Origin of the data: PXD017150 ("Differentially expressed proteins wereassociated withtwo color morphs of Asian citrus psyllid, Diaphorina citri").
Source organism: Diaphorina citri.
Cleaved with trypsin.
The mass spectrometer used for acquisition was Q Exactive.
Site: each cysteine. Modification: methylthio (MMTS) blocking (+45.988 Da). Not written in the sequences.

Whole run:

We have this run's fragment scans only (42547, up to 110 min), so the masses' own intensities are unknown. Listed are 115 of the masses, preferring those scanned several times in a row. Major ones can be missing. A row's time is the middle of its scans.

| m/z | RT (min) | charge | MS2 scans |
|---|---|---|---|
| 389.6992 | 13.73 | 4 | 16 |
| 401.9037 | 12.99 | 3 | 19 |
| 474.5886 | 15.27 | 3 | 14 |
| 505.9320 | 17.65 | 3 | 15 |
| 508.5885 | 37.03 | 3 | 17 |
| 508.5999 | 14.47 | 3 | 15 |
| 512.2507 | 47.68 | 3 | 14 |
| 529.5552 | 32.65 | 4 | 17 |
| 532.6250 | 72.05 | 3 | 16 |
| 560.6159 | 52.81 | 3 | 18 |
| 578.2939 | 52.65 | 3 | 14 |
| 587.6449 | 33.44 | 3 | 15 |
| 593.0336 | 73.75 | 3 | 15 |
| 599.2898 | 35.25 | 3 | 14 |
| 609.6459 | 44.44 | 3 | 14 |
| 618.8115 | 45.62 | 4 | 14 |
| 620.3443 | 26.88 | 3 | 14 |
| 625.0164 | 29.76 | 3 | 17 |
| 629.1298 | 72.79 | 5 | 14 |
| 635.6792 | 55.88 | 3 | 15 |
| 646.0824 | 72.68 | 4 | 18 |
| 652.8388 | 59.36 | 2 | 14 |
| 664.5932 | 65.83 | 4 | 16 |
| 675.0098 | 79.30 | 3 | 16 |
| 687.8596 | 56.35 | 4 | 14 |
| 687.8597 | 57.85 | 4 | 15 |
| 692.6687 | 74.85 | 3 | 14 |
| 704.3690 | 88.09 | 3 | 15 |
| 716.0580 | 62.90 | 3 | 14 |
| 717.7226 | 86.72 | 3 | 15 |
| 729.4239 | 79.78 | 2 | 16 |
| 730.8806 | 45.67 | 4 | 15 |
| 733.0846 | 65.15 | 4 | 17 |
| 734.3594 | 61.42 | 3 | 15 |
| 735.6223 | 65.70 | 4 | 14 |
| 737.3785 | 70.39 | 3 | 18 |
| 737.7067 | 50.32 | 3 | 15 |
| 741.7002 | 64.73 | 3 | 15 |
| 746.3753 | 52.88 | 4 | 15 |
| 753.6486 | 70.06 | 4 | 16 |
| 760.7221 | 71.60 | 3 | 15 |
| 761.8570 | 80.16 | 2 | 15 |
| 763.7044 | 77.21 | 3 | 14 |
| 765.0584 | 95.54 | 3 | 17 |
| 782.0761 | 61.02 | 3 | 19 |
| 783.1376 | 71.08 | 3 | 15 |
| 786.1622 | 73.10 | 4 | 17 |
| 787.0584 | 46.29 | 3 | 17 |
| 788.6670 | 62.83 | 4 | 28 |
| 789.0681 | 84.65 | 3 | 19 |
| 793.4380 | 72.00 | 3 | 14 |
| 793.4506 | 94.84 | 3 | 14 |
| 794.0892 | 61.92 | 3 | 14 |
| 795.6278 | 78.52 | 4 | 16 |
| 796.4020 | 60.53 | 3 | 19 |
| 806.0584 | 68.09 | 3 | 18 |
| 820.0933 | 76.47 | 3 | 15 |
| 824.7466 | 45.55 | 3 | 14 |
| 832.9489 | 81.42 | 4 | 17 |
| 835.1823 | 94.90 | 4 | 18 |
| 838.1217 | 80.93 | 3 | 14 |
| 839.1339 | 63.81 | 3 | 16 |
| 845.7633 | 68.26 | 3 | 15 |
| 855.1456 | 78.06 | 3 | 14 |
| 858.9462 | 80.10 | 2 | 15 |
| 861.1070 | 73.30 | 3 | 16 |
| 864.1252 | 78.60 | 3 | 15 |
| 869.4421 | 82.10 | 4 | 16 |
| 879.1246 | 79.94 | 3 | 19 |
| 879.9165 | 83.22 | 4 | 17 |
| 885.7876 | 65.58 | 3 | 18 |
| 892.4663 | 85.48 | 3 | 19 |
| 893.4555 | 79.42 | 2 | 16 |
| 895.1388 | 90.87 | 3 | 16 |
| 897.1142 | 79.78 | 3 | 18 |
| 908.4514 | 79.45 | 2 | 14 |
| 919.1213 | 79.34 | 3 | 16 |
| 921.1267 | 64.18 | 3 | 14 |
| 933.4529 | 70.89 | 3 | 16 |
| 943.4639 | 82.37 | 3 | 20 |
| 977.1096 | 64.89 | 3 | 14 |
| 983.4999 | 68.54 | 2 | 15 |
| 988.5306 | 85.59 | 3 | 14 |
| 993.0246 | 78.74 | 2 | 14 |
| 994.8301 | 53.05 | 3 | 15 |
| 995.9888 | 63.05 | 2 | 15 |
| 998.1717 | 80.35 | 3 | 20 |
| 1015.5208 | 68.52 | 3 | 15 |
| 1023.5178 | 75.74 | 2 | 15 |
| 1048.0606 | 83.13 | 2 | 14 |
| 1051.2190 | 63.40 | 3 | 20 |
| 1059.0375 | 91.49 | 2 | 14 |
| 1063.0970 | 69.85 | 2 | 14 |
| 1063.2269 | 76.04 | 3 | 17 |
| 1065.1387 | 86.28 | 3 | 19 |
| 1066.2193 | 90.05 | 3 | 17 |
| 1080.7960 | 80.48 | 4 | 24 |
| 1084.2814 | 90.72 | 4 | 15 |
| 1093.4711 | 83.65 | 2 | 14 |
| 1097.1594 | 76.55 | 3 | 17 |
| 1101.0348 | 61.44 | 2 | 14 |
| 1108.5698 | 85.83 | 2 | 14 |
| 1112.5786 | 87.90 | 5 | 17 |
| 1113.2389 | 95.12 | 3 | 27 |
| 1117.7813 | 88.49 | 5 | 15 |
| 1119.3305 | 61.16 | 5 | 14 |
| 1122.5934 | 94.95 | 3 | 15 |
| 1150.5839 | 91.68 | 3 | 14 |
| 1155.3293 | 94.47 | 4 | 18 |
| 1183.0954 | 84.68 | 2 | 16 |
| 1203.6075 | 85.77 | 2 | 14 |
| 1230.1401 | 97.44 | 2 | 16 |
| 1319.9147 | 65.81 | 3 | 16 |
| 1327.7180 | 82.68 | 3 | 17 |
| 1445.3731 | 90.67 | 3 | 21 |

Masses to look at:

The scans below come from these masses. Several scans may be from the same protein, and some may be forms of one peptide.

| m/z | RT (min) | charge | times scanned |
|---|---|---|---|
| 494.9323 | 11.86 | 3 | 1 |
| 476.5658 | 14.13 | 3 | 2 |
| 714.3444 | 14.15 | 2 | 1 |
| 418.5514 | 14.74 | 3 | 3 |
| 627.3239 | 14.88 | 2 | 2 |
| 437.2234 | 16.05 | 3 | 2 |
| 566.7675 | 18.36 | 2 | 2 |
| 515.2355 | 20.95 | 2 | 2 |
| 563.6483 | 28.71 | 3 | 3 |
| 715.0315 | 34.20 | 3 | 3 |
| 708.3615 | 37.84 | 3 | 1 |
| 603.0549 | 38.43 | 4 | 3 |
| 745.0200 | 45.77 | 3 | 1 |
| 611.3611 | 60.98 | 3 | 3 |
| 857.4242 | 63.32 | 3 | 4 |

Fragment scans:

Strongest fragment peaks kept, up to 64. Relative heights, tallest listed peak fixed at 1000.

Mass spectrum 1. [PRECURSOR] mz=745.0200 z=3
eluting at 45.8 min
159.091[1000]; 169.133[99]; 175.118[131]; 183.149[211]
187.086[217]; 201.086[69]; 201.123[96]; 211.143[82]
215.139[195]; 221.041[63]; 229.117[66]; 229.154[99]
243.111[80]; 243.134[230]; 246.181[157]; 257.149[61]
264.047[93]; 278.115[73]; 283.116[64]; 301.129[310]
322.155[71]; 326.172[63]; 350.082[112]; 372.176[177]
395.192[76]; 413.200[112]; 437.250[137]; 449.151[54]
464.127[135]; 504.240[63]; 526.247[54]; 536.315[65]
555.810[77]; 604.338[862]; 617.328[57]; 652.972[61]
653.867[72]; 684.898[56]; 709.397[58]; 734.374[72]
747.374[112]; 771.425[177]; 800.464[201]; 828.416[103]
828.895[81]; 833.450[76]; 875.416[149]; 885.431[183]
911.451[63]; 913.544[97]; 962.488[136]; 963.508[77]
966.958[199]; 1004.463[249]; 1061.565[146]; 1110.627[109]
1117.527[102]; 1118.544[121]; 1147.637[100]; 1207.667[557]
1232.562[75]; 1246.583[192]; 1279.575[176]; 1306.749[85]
Assigned peaks: 159.091 = imm. W | 201.086 = internal-AE | 201.123 = internal-EV-CO | 221.041 = internal-CA | 229.117 = internal-EV | 229.154 = y2-NH3 | 246.181 = y2 | 264.047 = internal-NC | 278.115 = internal-YN | 283.116 = b3-H2O | 301.129 = b3 | 326.172 = internal-EVP | 350.082 = internal-CAE | 437.250 = internal-PPNK | 449.151 = internal-CAEV | 464.127 = internal-NCAE | 526.247 = internal-PAEVE | 555.810 = y10++ | 604.338 = y11++ | 653.867 = y12++ | 771.425 = y7 | 828.416 = y15++ | 885.431 = y16++ | 966.958 = y17++ | 1207.667 = y11 | 1306.749 = y12
Rank 1: GGWYNCAEVPPNKPAEVEVK (confidence 90%)
Protein: LOW QUALITY PROTEIN: twitchin-like (LOC103512392, A0A3Q0IZK0)

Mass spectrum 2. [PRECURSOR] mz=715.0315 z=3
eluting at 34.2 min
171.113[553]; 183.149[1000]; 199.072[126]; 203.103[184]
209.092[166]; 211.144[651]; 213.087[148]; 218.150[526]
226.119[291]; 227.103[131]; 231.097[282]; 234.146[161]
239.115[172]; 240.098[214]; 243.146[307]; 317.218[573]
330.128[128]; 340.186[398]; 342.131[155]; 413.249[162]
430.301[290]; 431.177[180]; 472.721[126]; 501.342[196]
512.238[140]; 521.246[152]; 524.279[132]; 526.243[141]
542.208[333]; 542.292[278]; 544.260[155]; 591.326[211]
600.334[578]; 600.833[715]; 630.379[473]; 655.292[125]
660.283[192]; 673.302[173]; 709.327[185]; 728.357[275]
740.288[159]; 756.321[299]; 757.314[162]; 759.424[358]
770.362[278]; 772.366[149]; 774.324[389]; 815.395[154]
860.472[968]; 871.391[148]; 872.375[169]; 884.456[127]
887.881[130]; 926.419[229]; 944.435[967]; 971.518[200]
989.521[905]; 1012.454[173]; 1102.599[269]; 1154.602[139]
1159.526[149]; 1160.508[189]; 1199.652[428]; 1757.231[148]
Assigned peaks: 171.113 = b2 | 183.149 = internal-PL-CO | 203.103 = internal-ET-CO | 209.092 = internal-EP-H2O | 211.144 = internal-PL | 213.087 = internal-ET-H2O | 218.150 = y2 | 227.103 = internal-EP | 231.097 = internal-ET | 243.146 = internal-NK | 317.218 = y3 | 330.128 = internal-EEA | 340.186 = internal-EPL | 413.249 = b4 | 430.301 = y4 | 431.177 = internal-TEEA | 472.721 = b9++ | 501.342 = y5 | 512.238 = b10-H2O++ | 521.246 = b10++ | 524.279 = b5-H2O | 542.292 = b5 | 591.326 = y11-H2O++ | 600.334 = y11++ | 600.833 = y11++ isotope | 630.379 = y6 | 728.357 = b7 | 759.424 = y7 | 815.395 = b8 | 860.472 = y8 | 926.419 = b9-H2O | 944.435 = b9 | 989.521 = y9 | 1102.599 = y10 | 1199.652 = y11
Rank 1: AVNKEGESEPLETEEAIVAK (confidence 99%)
Protein: LOW QUALITY PROTEIN: twitchin-like (LOC103512392, A0A3Q0IZK0)

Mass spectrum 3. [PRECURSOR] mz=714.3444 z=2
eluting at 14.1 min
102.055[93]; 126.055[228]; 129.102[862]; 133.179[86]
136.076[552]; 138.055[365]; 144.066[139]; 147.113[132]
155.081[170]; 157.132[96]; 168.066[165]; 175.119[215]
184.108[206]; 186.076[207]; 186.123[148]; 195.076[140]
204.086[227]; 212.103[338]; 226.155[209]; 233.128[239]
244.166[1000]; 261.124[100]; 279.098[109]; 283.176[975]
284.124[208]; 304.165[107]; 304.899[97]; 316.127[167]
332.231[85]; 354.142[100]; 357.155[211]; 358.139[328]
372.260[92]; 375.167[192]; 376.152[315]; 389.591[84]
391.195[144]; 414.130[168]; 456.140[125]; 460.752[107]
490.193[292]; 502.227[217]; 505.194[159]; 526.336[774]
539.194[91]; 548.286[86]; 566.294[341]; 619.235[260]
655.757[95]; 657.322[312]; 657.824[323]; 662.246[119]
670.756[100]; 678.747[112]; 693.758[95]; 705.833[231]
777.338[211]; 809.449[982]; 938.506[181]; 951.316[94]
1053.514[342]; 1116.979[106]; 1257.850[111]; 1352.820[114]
Assigned peaks: 102.055 = imm. E | 129.102 = y1-H2O | 136.076 = imm. Y | 147.113 = y1 | 155.081 = internal-PG | 184.108 = a2 | 186.123 = internal-GK | 195.076 = b2-NH3 | 212.103 = b2 | 226.155 = y2-H2O | 233.128 = internal-PY-CO | 244.166 = y2 | 261.124 = internal-PY | 279.098 = internal-YD | 283.176 = internal-PGK | 284.124 = internal-EPG | 357.155 = b3-H2O | 358.139 = b3-NH3 | 372.260 = y3 | 375.167 = b3 | 376.152 = internal-PYD | 490.193 = b4 | 505.194 = internal-PYDE | 526.336 = y5 | 566.294 = internal-PGEPGK | 619.235 = b5 | 657.322 = y12++ | 657.824 = y12++ isotope | 705.833 = p-NH3++ | 809.449 = y8 | 1053.514 = y10
Rank 1: NPYDEPGEPGKPK (confidence 99%)
Protein: LOW QUALITY PROTEIN: twitchin-like (LOC103512392, A0A3Q0IZK0)

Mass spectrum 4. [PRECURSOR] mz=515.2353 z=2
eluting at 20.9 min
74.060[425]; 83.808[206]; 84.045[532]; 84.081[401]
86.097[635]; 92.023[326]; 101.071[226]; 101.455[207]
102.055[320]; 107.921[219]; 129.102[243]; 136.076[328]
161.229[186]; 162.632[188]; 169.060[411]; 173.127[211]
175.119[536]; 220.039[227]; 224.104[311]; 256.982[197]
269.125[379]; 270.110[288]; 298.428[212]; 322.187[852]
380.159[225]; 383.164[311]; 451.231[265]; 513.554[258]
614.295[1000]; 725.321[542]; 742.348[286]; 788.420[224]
Assigned peaks: 74.060 = imm. T | 84.045 = imm. E-H2O | 101.071 = imm. Q | 102.055 = a1 | 136.076 = imm. Y | 169.060 = b2-H2O | 175.119 = y1 | 270.110 = b3-H2O | 322.187 = y2 | 451.231 = y3 | 614.295 = y4 | 725.321 = y5-NH3 | 742.348 = y5
Rank 1: EGTQYEFR (confidence 99%)
Protein: LOW QUALITY PROTEIN: twitchin-like (LOC103512392, A0A3Q0IZK0)

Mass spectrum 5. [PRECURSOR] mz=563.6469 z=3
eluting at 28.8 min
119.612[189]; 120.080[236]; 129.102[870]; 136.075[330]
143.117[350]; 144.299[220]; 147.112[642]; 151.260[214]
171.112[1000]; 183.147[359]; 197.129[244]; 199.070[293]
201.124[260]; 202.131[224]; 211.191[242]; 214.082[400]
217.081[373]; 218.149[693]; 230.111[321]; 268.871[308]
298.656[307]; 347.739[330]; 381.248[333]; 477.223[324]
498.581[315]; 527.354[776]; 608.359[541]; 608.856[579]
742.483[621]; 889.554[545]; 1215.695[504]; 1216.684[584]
Assigned peaks: 120.080 = imm. F | 129.102 = y1-H2O | 143.117 = a2 | 147.112 = y1 | 171.112 = b2 | 197.129 = internal-PV | 199.070 = internal-SE-H2O | 201.124 = y2-NH3 | 217.081 = internal-SE | 218.149 = y2 | 230.111 = internal-TQ | 381.248 = internal-PVLA | 527.354 = y5 | 608.359 = y11++ | 608.856 = y11++ isotope | 742.483 = y7 | 889.554 = y8 | 1215.695 = y11
Rank 1: IGSSEPTQFSKPVLAK (confidence 90%)
Protein: LOW QUALITY PROTEIN: twitchin-like (LOC103512392, A0A3Q0IZK0)

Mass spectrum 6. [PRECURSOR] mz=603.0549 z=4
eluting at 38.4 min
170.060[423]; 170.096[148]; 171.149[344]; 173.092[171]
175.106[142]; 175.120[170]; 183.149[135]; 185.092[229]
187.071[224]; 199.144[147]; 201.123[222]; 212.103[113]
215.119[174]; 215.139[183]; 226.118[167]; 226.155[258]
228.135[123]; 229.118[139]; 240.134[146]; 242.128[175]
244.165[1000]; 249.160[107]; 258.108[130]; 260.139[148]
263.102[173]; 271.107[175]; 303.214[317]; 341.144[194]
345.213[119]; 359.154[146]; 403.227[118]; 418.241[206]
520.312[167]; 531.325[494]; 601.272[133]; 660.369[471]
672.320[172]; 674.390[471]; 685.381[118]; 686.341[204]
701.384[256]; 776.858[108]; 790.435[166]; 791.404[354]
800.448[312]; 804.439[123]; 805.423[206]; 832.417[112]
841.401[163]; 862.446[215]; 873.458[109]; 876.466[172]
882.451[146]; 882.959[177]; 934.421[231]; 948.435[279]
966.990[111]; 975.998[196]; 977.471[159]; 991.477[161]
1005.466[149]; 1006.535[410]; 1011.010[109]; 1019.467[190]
Assigned peaks: 226.155 = y2-H2O | 244.165 = y2 | 260.139 = a2 | 345.213 = y3 | 701.384 = y6 | 800.448 = y7 | 873.458 = y16-H2O++ | 882.451 = y16++ | 882.959 = y16++ isotope | 966.990 = y18-NH3++ | 1011.010 = y19++
Rank 1: WTTAGETAGDKDTFKVENLTPK (confidence 90%)
Protein: LOW QUALITY PROTEIN: twitchin-like (LOC103512392, A0A3Q0IZK0)

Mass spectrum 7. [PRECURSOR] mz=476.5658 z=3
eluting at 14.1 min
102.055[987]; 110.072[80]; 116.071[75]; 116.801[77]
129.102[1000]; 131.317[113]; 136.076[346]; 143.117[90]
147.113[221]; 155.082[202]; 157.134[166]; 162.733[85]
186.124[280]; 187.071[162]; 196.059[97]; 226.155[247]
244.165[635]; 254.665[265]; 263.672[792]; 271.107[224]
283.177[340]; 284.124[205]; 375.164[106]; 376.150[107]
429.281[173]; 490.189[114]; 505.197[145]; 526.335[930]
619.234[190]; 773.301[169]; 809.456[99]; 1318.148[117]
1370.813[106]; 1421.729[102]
The same neutral mass as scan 3, in a different charge state and at about the same time. Shared peaks include scan 3's b3, b4, b5, y1, y2, y5 and y8.
Assigned peaks: 102.055 = imm. E | 129.102 = y1-H2O | 136.076 = imm. Y | 147.113 = y1 | 155.082 = internal-PG | 186.124 = internal-GK | 187.071 = internal-GE | 226.155 = y2-H2O | 244.165 = y2 | 263.672 = y5++ | 283.177 = internal-PGK | 284.124 = internal-EPG | 375.164 = b3 | 376.150 = internal-PYD | 429.281 = y4 | 490.189 = b4 | 526.335 = y5 | 619.234 = b5 | 773.301 = b7 | 809.456 = y8
Rank 1: NPYDEPGEPGKPK (confidence 99%)
Protein: LOW QUALITY PROTEIN: twitchin-like (LOC103512392, A0A3Q0IZK0)

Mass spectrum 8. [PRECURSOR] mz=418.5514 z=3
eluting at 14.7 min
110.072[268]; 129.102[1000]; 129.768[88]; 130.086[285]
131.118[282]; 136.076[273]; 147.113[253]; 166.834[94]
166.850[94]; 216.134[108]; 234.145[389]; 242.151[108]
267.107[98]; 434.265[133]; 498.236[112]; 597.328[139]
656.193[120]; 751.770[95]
Assigned peaks: 129.102 = y1-H2O | 130.086 = y1-NH3 | 136.076 = imm. Y | 147.113 = y1 | 216.134 = y2-H2O | 234.145 = y2 | 242.151 = b2 | 434.265 = y4 | 498.236 = y9-NH3++ | 597.328 = y5
Rank 1: LQDGDKYSISK (confidence 99%)
Protein: LOW QUALITY PROTEIN: twitchin-like (LOC103512392, A0A3Q0IZK0)

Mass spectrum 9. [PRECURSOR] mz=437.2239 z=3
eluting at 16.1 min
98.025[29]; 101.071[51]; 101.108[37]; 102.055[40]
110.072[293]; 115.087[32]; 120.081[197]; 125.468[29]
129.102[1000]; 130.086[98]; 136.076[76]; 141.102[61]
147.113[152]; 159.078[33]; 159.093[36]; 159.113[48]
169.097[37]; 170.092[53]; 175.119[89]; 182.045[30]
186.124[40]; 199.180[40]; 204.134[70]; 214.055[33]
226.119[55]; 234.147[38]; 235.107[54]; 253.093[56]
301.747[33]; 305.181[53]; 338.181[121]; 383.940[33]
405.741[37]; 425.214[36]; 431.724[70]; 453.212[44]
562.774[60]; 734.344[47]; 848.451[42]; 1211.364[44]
Assigned peaks: 101.071 = imm. Q | 101.108 = imm. K | 120.081 = imm. F | 129.102 = y1-H2O | 130.086 = y1-NH3 | 147.113 = y1 | 159.093 = imm. W | 169.097 = b2-NH3 | 186.124 = b2 | 204.134 = y2 | 305.181 = y3 | 431.724 = y7++ | 562.774 = y9++ | 734.344 = y6
Rank 1: GKFDKDWQTGK (confidence 99%)
Protein: LOW QUALITY PROTEIN: twitchin-like (LOC103512392, A0A3Q0IZK0)

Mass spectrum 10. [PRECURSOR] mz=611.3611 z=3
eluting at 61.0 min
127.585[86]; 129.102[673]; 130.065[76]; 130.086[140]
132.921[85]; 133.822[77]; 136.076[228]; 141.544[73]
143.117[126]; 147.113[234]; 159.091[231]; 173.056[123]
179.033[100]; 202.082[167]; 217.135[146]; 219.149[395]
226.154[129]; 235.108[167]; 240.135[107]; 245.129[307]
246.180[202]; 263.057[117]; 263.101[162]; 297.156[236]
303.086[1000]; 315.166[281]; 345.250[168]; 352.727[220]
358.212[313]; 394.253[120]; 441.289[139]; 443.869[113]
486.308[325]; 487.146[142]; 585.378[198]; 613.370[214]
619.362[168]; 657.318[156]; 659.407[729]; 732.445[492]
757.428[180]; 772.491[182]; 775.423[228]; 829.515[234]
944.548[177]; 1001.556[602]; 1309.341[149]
Assigned peaks: 129.102 = y1-H2O | 130.086 = y1-NH3 | 147.113 = y1 | 219.149 = a2 | 246.180 = y2 | 297.156 = internal-LSN-H2O | 315.166 = internal-LSN | 345.250 = y3 | 358.212 = b3-NH3 | 486.308 = internal-KPFI | 619.362 = b5 | 659.407 = y6 | 732.445 = b6 | 772.491 = y7 | 829.515 = y8 | 944.548 = y9 | 1001.556 = y10
Rank 1: FVKPFIVGDGLSNIVVK (confidence 99%)
Protein: LOW QUALITY PROTEIN: twitchin-like (LOC103512392, A0A3Q0IZK0)

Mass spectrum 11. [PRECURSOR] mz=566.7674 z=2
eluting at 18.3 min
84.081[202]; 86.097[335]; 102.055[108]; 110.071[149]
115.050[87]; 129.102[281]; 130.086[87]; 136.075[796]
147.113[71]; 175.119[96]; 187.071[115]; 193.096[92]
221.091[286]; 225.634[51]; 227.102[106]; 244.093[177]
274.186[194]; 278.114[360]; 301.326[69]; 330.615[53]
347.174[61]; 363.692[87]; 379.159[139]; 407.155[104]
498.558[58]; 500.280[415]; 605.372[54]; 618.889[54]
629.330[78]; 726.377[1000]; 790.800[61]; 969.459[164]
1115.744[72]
Assigned peaks: 102.055 = imm. E | 115.050 = internal-GG | 136.075 = imm. Y | 175.119 = y1 | 187.071 = internal-GE | 193.096 = a2 | 221.091 = b2 | 227.102 = internal-EP | 244.093 = internal-GGE | 274.186 = y2 | 278.114 = b3 | 363.692 = y6++ | 379.159 = a4 | 407.155 = b4 | 500.280 = y4 | 629.330 = y5 | 726.377 = y6 | 969.459 = y9
Rank 1: YGGEPEPEVR (confidence 99%)
Protein: LOW QUALITY PROTEIN: twitchin-like (LOC103512392, A0A3Q0IZK0)

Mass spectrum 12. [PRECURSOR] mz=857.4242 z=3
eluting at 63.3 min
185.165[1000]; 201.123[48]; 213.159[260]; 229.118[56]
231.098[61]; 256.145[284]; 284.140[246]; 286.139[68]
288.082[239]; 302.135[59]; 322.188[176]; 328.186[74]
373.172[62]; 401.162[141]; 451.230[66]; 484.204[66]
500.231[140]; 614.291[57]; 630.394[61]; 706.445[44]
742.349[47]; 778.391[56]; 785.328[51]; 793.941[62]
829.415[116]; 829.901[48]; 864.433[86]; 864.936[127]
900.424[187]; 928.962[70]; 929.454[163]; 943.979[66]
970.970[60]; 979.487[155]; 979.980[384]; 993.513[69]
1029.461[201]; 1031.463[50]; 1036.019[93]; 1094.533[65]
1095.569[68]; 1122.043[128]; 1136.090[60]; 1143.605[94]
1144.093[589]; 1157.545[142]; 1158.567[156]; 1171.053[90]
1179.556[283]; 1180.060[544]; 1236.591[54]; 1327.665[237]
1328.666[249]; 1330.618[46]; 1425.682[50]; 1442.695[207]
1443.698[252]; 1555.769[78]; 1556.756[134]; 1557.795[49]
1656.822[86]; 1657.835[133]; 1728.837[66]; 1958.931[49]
Against scan 4, this peptide measures about 1540.79 Da heavier. Shared peaks include scan 4's y2, y3, y4 and y5.
Assigned peaks: 185.165 = a2 | 201.123 = internal-ID-CO | 213.159 = b2 | 229.118 = internal-ID | 231.098 = internal-TE | 286.139 = internal-IDG | 288.082 = internal-DGD | 302.135 = internal-TEA | 322.188 = y2 | 328.186 = b3 | 451.230 = y3 | 500.231 = b5 | 614.291 = y4 | 742.349 = y5 | 778.391 = y13++ | 864.433 = b17++ | 864.936 = b17++ isotope | 900.424 = y7 | 928.962 = y16++ | 970.970 = y17-NH3++ | 979.487 = y17++ | 1029.461 = y8 | 1036.019 = y18++ | 1122.043 = y20++ | 1157.545 = y9 | 1171.053 = y21-NH3++ | 1179.556 = y21++ | 1180.060 = y21++ isotope | 1327.665 = y11 | 1328.666 = y11 isotope | 1425.682 = y12-NH3 | 1442.695 = y12 | 1443.698 = y12 isotope | 1555.769 = y13 | 1656.822 = y14 | 1657.835 = y14 isotope
Rank 1: VIDGDITEATIDGLKEGTQYEFR (confidence 99%)
Protein: LOW QUALITY PROTEIN: twitchin-like (LOC103512392, A0A3Q0IZK0)

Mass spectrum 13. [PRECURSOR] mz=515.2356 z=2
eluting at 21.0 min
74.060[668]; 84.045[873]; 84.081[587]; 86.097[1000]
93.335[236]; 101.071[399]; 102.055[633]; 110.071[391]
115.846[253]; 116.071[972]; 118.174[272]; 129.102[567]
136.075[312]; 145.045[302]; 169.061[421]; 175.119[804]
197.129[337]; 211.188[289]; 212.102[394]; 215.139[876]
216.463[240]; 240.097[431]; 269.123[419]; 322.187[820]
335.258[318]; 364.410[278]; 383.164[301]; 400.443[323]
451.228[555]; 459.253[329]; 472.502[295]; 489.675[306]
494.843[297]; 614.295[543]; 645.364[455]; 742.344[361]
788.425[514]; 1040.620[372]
Same precursor as scan 4 and at about the same time. Shared peaks include scan 4's y1, y2, y3, y4 and y5.
Assigned peaks: 74.060 = imm. T | 84.045 = imm. E-H2O | 101.071 = imm. Q | 102.055 = a1 | 136.075 = imm. Y | 169.061 = b2-H2O | 175.119 = y1 | 322.187 = y2 | 451.228 = y3 | 614.295 = y4 | 742.344 = y5
Rank 1: EGTQYEFR (confidence 99%)
Protein: LOW QUALITY PROTEIN: twitchin-like (LOC103512392, A0A3Q0IZK0)

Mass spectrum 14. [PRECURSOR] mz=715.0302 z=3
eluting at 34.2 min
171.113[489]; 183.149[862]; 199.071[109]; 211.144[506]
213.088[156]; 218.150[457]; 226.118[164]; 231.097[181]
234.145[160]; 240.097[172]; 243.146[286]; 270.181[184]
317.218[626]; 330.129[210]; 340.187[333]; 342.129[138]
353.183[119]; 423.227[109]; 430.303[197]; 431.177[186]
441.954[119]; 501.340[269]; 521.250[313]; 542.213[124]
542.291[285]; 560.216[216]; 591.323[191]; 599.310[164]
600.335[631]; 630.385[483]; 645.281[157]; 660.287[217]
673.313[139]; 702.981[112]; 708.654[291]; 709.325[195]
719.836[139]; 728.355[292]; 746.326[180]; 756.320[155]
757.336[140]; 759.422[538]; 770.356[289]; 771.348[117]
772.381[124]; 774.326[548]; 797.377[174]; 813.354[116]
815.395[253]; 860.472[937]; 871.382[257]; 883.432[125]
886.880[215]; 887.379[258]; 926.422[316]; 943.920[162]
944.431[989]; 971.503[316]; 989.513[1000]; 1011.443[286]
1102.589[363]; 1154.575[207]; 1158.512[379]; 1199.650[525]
The same precursor as scan 2 and at about the same time. The peaks in common include that scan's y5, y6, y7, y8, y9, y10, y11 and y11++.
Assigned peaks: 171.113 = b2 | 183.149 = internal-PL-CO | 211.144 = internal-PL | 213.088 = internal-ET-H2O | 218.150 = y2 | 231.097 = internal-ET | 243.146 = internal-NK | 317.218 = y3 | 330.129 = internal-EEA | 340.187 = internal-EPL | 430.303 = y4 | 431.177 = internal-TEEA | 501.340 = y5 | 521.250 = b10++ | 542.291 = b5 | 591.323 = y11-H2O++ | 599.310 = b6 | 600.335 = y11++ | 630.385 = y6 | 728.355 = b7 | 759.422 = y7 | 797.377 = b8-H2O | 813.354 = b15-NH3++ | 815.395 = b8 | 860.472 = y8 | 926.422 = b9-H2O | 944.431 = b9 | 971.503 = y9-H2O | 989.513 = y9 | 1102.589 = y10 | 1154.575 = b11 | 1199.650 = y11
Rank 1: AVNKEGESEPLETEEAIVAK (confidence 99%)
Protein: LOW QUALITY PROTEIN: twitchin-like (LOC103512392, A0A3Q0IZK0)

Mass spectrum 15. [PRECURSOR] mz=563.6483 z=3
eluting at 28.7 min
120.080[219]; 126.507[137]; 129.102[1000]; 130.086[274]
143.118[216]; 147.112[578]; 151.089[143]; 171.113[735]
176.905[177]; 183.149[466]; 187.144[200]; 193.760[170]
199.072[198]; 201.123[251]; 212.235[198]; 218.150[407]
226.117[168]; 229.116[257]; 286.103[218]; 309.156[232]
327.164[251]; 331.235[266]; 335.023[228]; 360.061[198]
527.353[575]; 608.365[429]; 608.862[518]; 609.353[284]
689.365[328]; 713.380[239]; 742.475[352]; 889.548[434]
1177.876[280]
The same precursor as scan 5 and at about the same time. Shared peaks include that scan's b2, y1, y2, y5, y7, y8 and y11++.
Assigned peaks: 120.080 = imm. F | 129.102 = y1-H2O | 130.086 = y1-NH3 | 143.118 = a2 | 147.112 = y1 | 171.113 = b2 | 201.123 = y2-NH3 | 218.150 = y2 | 327.164 = b4-H2O | 331.235 = y3 | 527.353 = y5 | 608.365 = y11++ | 608.862 = y11++ isotope | 689.365 = internal-PTQFSK | 742.475 = y7 | 889.548 = y8
Rank 1: IGSSEPTQFSKPVLAK (confidence 99%)
Protein: LOW QUALITY PROTEIN: twitchin-like (LOC103512392, A0A3Q0IZK0)

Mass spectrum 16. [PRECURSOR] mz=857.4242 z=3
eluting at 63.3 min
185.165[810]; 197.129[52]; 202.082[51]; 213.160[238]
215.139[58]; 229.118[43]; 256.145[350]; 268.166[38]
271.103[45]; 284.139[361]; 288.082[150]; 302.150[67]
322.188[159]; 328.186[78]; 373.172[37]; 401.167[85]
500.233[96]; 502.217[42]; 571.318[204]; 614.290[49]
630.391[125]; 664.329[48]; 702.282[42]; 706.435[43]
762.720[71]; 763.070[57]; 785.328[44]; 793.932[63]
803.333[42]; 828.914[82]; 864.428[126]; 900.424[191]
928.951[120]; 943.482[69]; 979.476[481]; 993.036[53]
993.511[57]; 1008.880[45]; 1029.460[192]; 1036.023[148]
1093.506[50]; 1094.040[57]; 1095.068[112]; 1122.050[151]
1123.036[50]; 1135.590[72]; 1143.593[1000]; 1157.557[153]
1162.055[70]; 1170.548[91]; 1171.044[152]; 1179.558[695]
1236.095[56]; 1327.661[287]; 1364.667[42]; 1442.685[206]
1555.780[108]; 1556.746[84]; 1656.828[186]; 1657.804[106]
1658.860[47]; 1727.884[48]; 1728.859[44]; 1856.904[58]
Same precursor as scan 12 and at about the same time. Shared peaks include that scan's y12, y13, y14, y16++, y17++, y18++, y20++ and y21++.
Assigned peaks: 185.165 = a2 | 197.129 = internal-IT-H2O | 213.160 = b2 | 215.139 = internal-IT | 229.118 = internal-ID | 288.082 = internal-DGD | 322.188 = y2 | 328.186 = b3 | 401.167 = internal-IDGD | 500.233 = b5 | 614.290 = y4 | 664.329 = y11++ | 828.914 = y14++ | 864.428 = b17++ | 900.424 = y7 | 928.951 = y16++ | 979.476 = y17++ | 1029.460 = y8 | 1036.023 = y18++ | 1122.050 = y20++ | 1157.557 = y9 | 1170.548 = y21-H2O++ | 1171.044 = y21-NH3++ | 1179.558 = y21++ | 1236.095 = y22++ | 1327.661 = y11 | 1442.685 = y12 | 1555.780 = y13 | 1656.828 = y14 | 1727.884 = b17 | 1856.904 = y16
Rank 1: VIDGDITEATIDGLKEGTQYEFR (confidence 99%)
Protein: LOW QUALITY PROTEIN: twitchin-like (LOC103512392, A0A3Q0IZK0)

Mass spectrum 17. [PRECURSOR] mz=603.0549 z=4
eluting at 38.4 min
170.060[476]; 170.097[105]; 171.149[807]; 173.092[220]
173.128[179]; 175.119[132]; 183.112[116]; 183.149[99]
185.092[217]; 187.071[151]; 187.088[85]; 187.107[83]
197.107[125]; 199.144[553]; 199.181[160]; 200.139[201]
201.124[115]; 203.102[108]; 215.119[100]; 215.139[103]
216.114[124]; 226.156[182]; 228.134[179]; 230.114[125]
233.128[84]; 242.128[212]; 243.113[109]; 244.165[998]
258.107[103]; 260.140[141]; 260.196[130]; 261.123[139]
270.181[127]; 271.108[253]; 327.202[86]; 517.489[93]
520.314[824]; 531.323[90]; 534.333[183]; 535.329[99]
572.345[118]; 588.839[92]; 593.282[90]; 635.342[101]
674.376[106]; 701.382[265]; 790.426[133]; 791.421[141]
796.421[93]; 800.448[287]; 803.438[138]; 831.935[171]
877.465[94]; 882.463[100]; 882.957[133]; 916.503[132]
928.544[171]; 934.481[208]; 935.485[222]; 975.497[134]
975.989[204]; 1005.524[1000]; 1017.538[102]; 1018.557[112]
The same precursor as scan 6 and at about the same time. Shared peaks include that scan's y2, y6, y7 and y16++.
Assigned peaks: 226.156 = y2-H2O | 230.114 = internal-TAG | 244.165 = y2 | 258.107 = internal-AGE | 260.140 = a2 | 327.202 = y3-H2O | 572.345 = y5 | 588.839 = y10++ | 701.382 = y6 | 796.421 = y14++ | 800.448 = y7 | 831.935 = y15++ | 882.463 = y16++ | 882.957 = y16++ isotope | 928.544 = y8 | 975.497 = y18++
Rank 1: WTTAGETAGDKDTFKVENLTPK (confidence 90%)
Protein: LOW QUALITY PROTEIN: twitchin-like (LOC103512392, A0A3Q0IZK0)

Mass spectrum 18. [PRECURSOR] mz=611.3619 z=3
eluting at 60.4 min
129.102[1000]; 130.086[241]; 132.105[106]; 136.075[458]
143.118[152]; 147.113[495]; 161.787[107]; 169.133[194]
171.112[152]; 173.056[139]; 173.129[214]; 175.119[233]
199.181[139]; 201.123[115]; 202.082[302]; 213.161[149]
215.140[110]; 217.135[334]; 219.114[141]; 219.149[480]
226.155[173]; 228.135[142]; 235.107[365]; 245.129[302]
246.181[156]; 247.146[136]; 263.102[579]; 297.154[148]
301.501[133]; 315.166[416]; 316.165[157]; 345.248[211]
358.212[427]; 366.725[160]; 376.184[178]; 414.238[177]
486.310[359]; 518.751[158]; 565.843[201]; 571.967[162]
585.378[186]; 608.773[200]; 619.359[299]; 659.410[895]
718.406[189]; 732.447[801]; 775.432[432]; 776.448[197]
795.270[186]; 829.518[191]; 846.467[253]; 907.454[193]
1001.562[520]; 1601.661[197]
The same precursor as scan 10. The peaks in common include that scan's b5, b6, y1, y2, y3, y6, y8 and y10.
Assigned peaks: 129.102 = y1-H2O | 130.086 = y1-NH3 | 147.113 = y1 | 173.129 = y3++ | 219.149 = a2 | 228.135 = b4-NH3++ | 246.181 = y2 | 247.146 = b2 | 297.154 = internal-LSN-H2O | 315.166 = internal-LSN | 345.248 = y3 | 358.212 = b3-NH3 | 366.725 = b6++ | 486.310 = internal-KPFI | 619.359 = b5 | 659.410 = y6 | 732.447 = b6 | 829.518 = y8 | 1001.562 = y10
Rank 1: FVKPFIVGDGLSNIVVK (confidence 99%)
Protein: LOW QUALITY PROTEIN: twitchin-like (LOC103512392, A0A3Q0IZK0)

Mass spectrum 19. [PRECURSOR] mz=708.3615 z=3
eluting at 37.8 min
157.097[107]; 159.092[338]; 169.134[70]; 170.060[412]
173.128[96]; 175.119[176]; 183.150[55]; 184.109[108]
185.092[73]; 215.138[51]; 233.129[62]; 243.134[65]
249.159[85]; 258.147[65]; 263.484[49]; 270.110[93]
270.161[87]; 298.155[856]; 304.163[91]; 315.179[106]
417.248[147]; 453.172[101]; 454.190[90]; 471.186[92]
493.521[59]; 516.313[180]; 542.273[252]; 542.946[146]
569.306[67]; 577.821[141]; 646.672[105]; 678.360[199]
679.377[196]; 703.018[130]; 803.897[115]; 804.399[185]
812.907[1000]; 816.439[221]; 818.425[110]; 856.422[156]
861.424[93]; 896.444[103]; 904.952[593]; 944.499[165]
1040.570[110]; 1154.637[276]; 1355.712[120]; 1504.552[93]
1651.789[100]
Assigned peaks: 157.097 = internal-PS-CO | 159.092 = imm. W | 175.119 = y1 | 185.092 = internal-PS | 215.138 = internal-IE-CO | 243.134 = internal-IE | 270.110 = internal-PGD | 298.155 = b2-NH3 | 304.163 = y2 | 315.179 = b2 | 417.248 = y3 | 471.186 = internal-PGDGGS | 516.313 = y4 | 542.273 = internal-IQHY | 569.306 = y9-NH3++ | 577.821 = y9++ | 678.360 = y12++ | 679.377 = y5 | 803.897 = y15-H2O++ | 804.399 = y15-H2O++ isotope | 812.907 = y15++ | 816.439 = y6 | 856.422 = y16++ | 896.444 = y17-NH3++ | 904.952 = y17++ | 944.499 = y7 | 1040.570 = y8-NH3 | 1154.637 = y9 | 1355.712 = y12
Rank 1: WKPSPGDGGSPIQHYVIER (confidence 99%)
Protein: LOW QUALITY PROTEIN: twitchin-like (LOC103512392, A0A3Q0IZK0)

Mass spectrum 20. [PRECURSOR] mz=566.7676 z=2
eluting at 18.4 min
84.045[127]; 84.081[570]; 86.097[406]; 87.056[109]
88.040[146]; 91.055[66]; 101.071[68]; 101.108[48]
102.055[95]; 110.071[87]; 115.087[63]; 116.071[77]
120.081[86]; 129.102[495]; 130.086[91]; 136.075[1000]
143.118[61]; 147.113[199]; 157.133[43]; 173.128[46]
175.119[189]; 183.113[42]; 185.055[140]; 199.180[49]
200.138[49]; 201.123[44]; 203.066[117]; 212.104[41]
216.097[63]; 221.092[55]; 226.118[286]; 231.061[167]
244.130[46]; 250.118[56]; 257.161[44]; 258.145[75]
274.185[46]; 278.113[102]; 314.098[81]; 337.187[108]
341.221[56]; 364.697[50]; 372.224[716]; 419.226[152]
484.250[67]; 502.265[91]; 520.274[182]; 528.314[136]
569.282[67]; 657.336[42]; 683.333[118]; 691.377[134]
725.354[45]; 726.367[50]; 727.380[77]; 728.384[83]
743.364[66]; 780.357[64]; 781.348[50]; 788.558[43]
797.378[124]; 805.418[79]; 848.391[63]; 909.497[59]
Same precursor as scan 11 and at about the same time. Recurring here: that scan's b2, b3, y1 and y2.
Assigned peaks: 84.045 = imm. E-H2O | 102.055 = imm. E | 136.075 = imm. Y | 175.119 = y1 | 221.092 = b2 | 250.118 = a3 | 257.161 = y2-NH3 | 274.185 = y2 | 278.113 = b3
Rank 1: YGGEPEPEVR (confidence 95%)
Protein: LOW QUALITY PROTEIN: twitchin-like (LOC103512392, A0A3Q0IZK0)

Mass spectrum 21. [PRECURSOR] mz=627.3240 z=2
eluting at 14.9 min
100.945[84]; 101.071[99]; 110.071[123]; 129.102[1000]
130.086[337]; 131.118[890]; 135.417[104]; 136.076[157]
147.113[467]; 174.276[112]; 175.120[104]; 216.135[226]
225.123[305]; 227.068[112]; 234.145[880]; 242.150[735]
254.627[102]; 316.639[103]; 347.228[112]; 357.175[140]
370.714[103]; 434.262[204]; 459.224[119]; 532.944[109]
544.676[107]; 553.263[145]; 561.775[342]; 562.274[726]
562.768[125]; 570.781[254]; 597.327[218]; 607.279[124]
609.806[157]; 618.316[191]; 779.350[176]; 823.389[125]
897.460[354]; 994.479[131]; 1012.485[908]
Same neutral mass as scan 8, in a different charge state and at about the same time. Recurring here: scan 8's b2, y1, y2, y4 and y5.
Assigned peaks: 101.071 = imm. Q | 129.102 = y1-H2O | 130.086 = y1-NH3 | 136.076 = imm. Y | 147.113 = y1 | 216.135 = y2-H2O | 225.123 = b2-NH3 | 234.145 = y2 | 242.150 = b2 | 347.228 = y3 | 357.175 = b3 | 434.262 = y4 | 561.775 = y10-H2O++ | 562.274 = y10-NH3++ | 570.781 = y10++ | 597.327 = y5 | 618.316 = p-H2O++ | 897.460 = y8 | 994.479 = y9-H2O | 1012.485 = y9
Rank 1: LQDGDKYSISK (confidence 99%)
Protein: LOW QUALITY PROTEIN: twitchin-like (LOC103512392, A0A3Q0IZK0)

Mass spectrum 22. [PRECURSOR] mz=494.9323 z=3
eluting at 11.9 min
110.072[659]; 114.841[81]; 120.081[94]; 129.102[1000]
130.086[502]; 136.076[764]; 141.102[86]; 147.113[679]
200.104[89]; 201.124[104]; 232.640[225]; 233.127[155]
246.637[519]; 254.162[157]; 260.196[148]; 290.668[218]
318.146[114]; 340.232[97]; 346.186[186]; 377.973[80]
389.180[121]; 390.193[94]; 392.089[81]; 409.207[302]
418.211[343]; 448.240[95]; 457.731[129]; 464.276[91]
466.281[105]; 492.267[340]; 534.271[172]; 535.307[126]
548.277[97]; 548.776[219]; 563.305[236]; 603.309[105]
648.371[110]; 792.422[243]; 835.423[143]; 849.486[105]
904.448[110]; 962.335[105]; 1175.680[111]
Assigned peaks: 110.072 = imm. H | 129.102 = y1-H2O | 130.086 = y1-NH3 | 136.076 = imm. Y | 147.113 = y1 | 200.104 = internal-AQ | 246.637 = b4++ | 254.162 = b2 | 260.196 = y2 | 318.146 = internal-GPY | 346.186 = b6++ | 389.180 = internal-PYQ | 409.207 = b8-H2O++ | 418.211 = b8++ | 457.731 = b9-H2O++ | 464.276 = a4 | 492.267 = b4 | 535.307 = a5 | 548.277 = b10++ | 563.305 = b5 | 648.371 = y5 | 792.422 = y7 | 835.423 = b8
Rank 1: RPTHAQSGPYQIK (confidence 99%)
Protein: LOW QUALITY PROTEIN: twitchin-like (LOC103512392, A0A3Q0IZK0)

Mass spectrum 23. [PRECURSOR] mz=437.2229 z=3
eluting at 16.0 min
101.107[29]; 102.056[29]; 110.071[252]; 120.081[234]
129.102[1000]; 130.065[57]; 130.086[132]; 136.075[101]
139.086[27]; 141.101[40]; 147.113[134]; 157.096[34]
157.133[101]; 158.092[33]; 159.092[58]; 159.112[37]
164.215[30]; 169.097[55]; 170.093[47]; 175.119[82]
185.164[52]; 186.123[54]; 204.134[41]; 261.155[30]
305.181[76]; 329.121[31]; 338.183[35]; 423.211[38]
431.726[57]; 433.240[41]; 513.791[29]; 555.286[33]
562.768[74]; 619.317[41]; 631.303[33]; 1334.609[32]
Same precursor as scan 9 and at about the same time. Recurring here: that scan's b2, y1, y2, y3, y7++ and y9++.
Assigned peaks: 101.107 = imm. K | 120.081 = imm. F | 129.102 = y1-H2O | 130.086 = y1-NH3 | 147.113 = y1 | 158.092 = b3-H2O++ | 159.092 = imm. W | 169.097 = b2-NH3 | 186.123 = b2 | 204.134 = y2 | 305.181 = y3 | 423.211 = y7-NH3++ | 431.726 = y7++ | 433.240 = y4 | 562.768 = y9++ | 619.317 = y5
Rank 1: GKFDKDWQTGK (confidence 99%)
Protein: LOW QUALITY PROTEIN: twitchin-like (LOC103512392, A0A3Q0IZK0)

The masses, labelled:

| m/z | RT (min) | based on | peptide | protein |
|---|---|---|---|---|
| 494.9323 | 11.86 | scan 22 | RPTHAQSGPYQIK | LOW QUALITY PROTEIN: twitchin-like (A0A3Q0IZK0) |
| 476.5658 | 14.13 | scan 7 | NPYDEPGEPGKPK | LOW QUALITY PROTEIN: twitchin-like (A0A3Q0IZK0) |
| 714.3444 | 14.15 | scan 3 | NPYDEPGEPGKPK | LOW QUALITY PROTEIN: twitchin-like (A0A3Q0IZK0) |
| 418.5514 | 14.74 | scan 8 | LQDGDKYSISK | LOW QUALITY PROTEIN: twitchin-like (A0A3Q0IZK0) |
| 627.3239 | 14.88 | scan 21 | LQDGDKYSISK | LOW QUALITY PROTEIN: twitchin-like (A0A3Q0IZK0) |
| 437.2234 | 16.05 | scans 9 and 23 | GKFDKDWQTGK | LOW QUALITY PROTEIN: twitchin-like (A0A3Q0IZK0) |
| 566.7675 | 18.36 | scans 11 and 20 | YGGEPEPEVR | LOW QUALITY PROTEIN: twitchin-like (A0A3Q0IZK0) |
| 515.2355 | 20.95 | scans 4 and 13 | EGTQYEFR | LOW QUALITY PROTEIN: twitchin-like (A0A3Q0IZK0) |
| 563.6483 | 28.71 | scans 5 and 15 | IGSSEPTQFSKPVLAK | LOW QUALITY PROTEIN: twitchin-like (A0A3Q0IZK0) |
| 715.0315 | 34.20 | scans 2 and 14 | AVNKEGESEPLETEEAIVAK | LOW QUALITY PROTEIN: twitchin-like (A0A3Q0IZK0) |
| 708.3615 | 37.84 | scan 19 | WKPSPGDGGSPIQHYVIER | LOW QUALITY PROTEIN: twitchin-like (A0A3Q0IZK0) |
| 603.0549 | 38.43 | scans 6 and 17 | WTTAGETAGDKDTFKVENLTPK | LOW QUALITY PROTEIN: twitchin-like (A0A3Q0IZK0) |
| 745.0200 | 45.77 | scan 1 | GGWYNCAEVPPNKPAEVEVK | LOW QUALITY PROTEIN: twitchin-like (A0A3Q0IZK0) |
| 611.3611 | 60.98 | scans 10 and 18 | FVKPFIVGDGLSNIVVK | LOW QUALITY PROTEIN: twitchin-like (A0A3Q0IZK0) |
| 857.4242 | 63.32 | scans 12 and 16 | VIDGDITEATIDGLKEGTQYEFR | LOW QUALITY PROTEIN: twitchin-like (A0A3Q0IZK0) |

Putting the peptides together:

- Scans 1, 2, 3, 4, 5, 6, 7, 8, 9, 10, 11, 12, 13, 14, 15, 16, 17, 18, 19, 20, 21, 22 and 23: 13 peptides of LOW QUALITY PROTEIN: twitchin-like (LOC103512392, A0A3Q0IZK0). These scans cover residues 1487-1497, 1784-1796, 1836-1854, 1861-1880, 1898-1913, 1959-1992, 2017-2033, 2044-2053, 2162-2183 and 2192-2224 of its 6281 residues.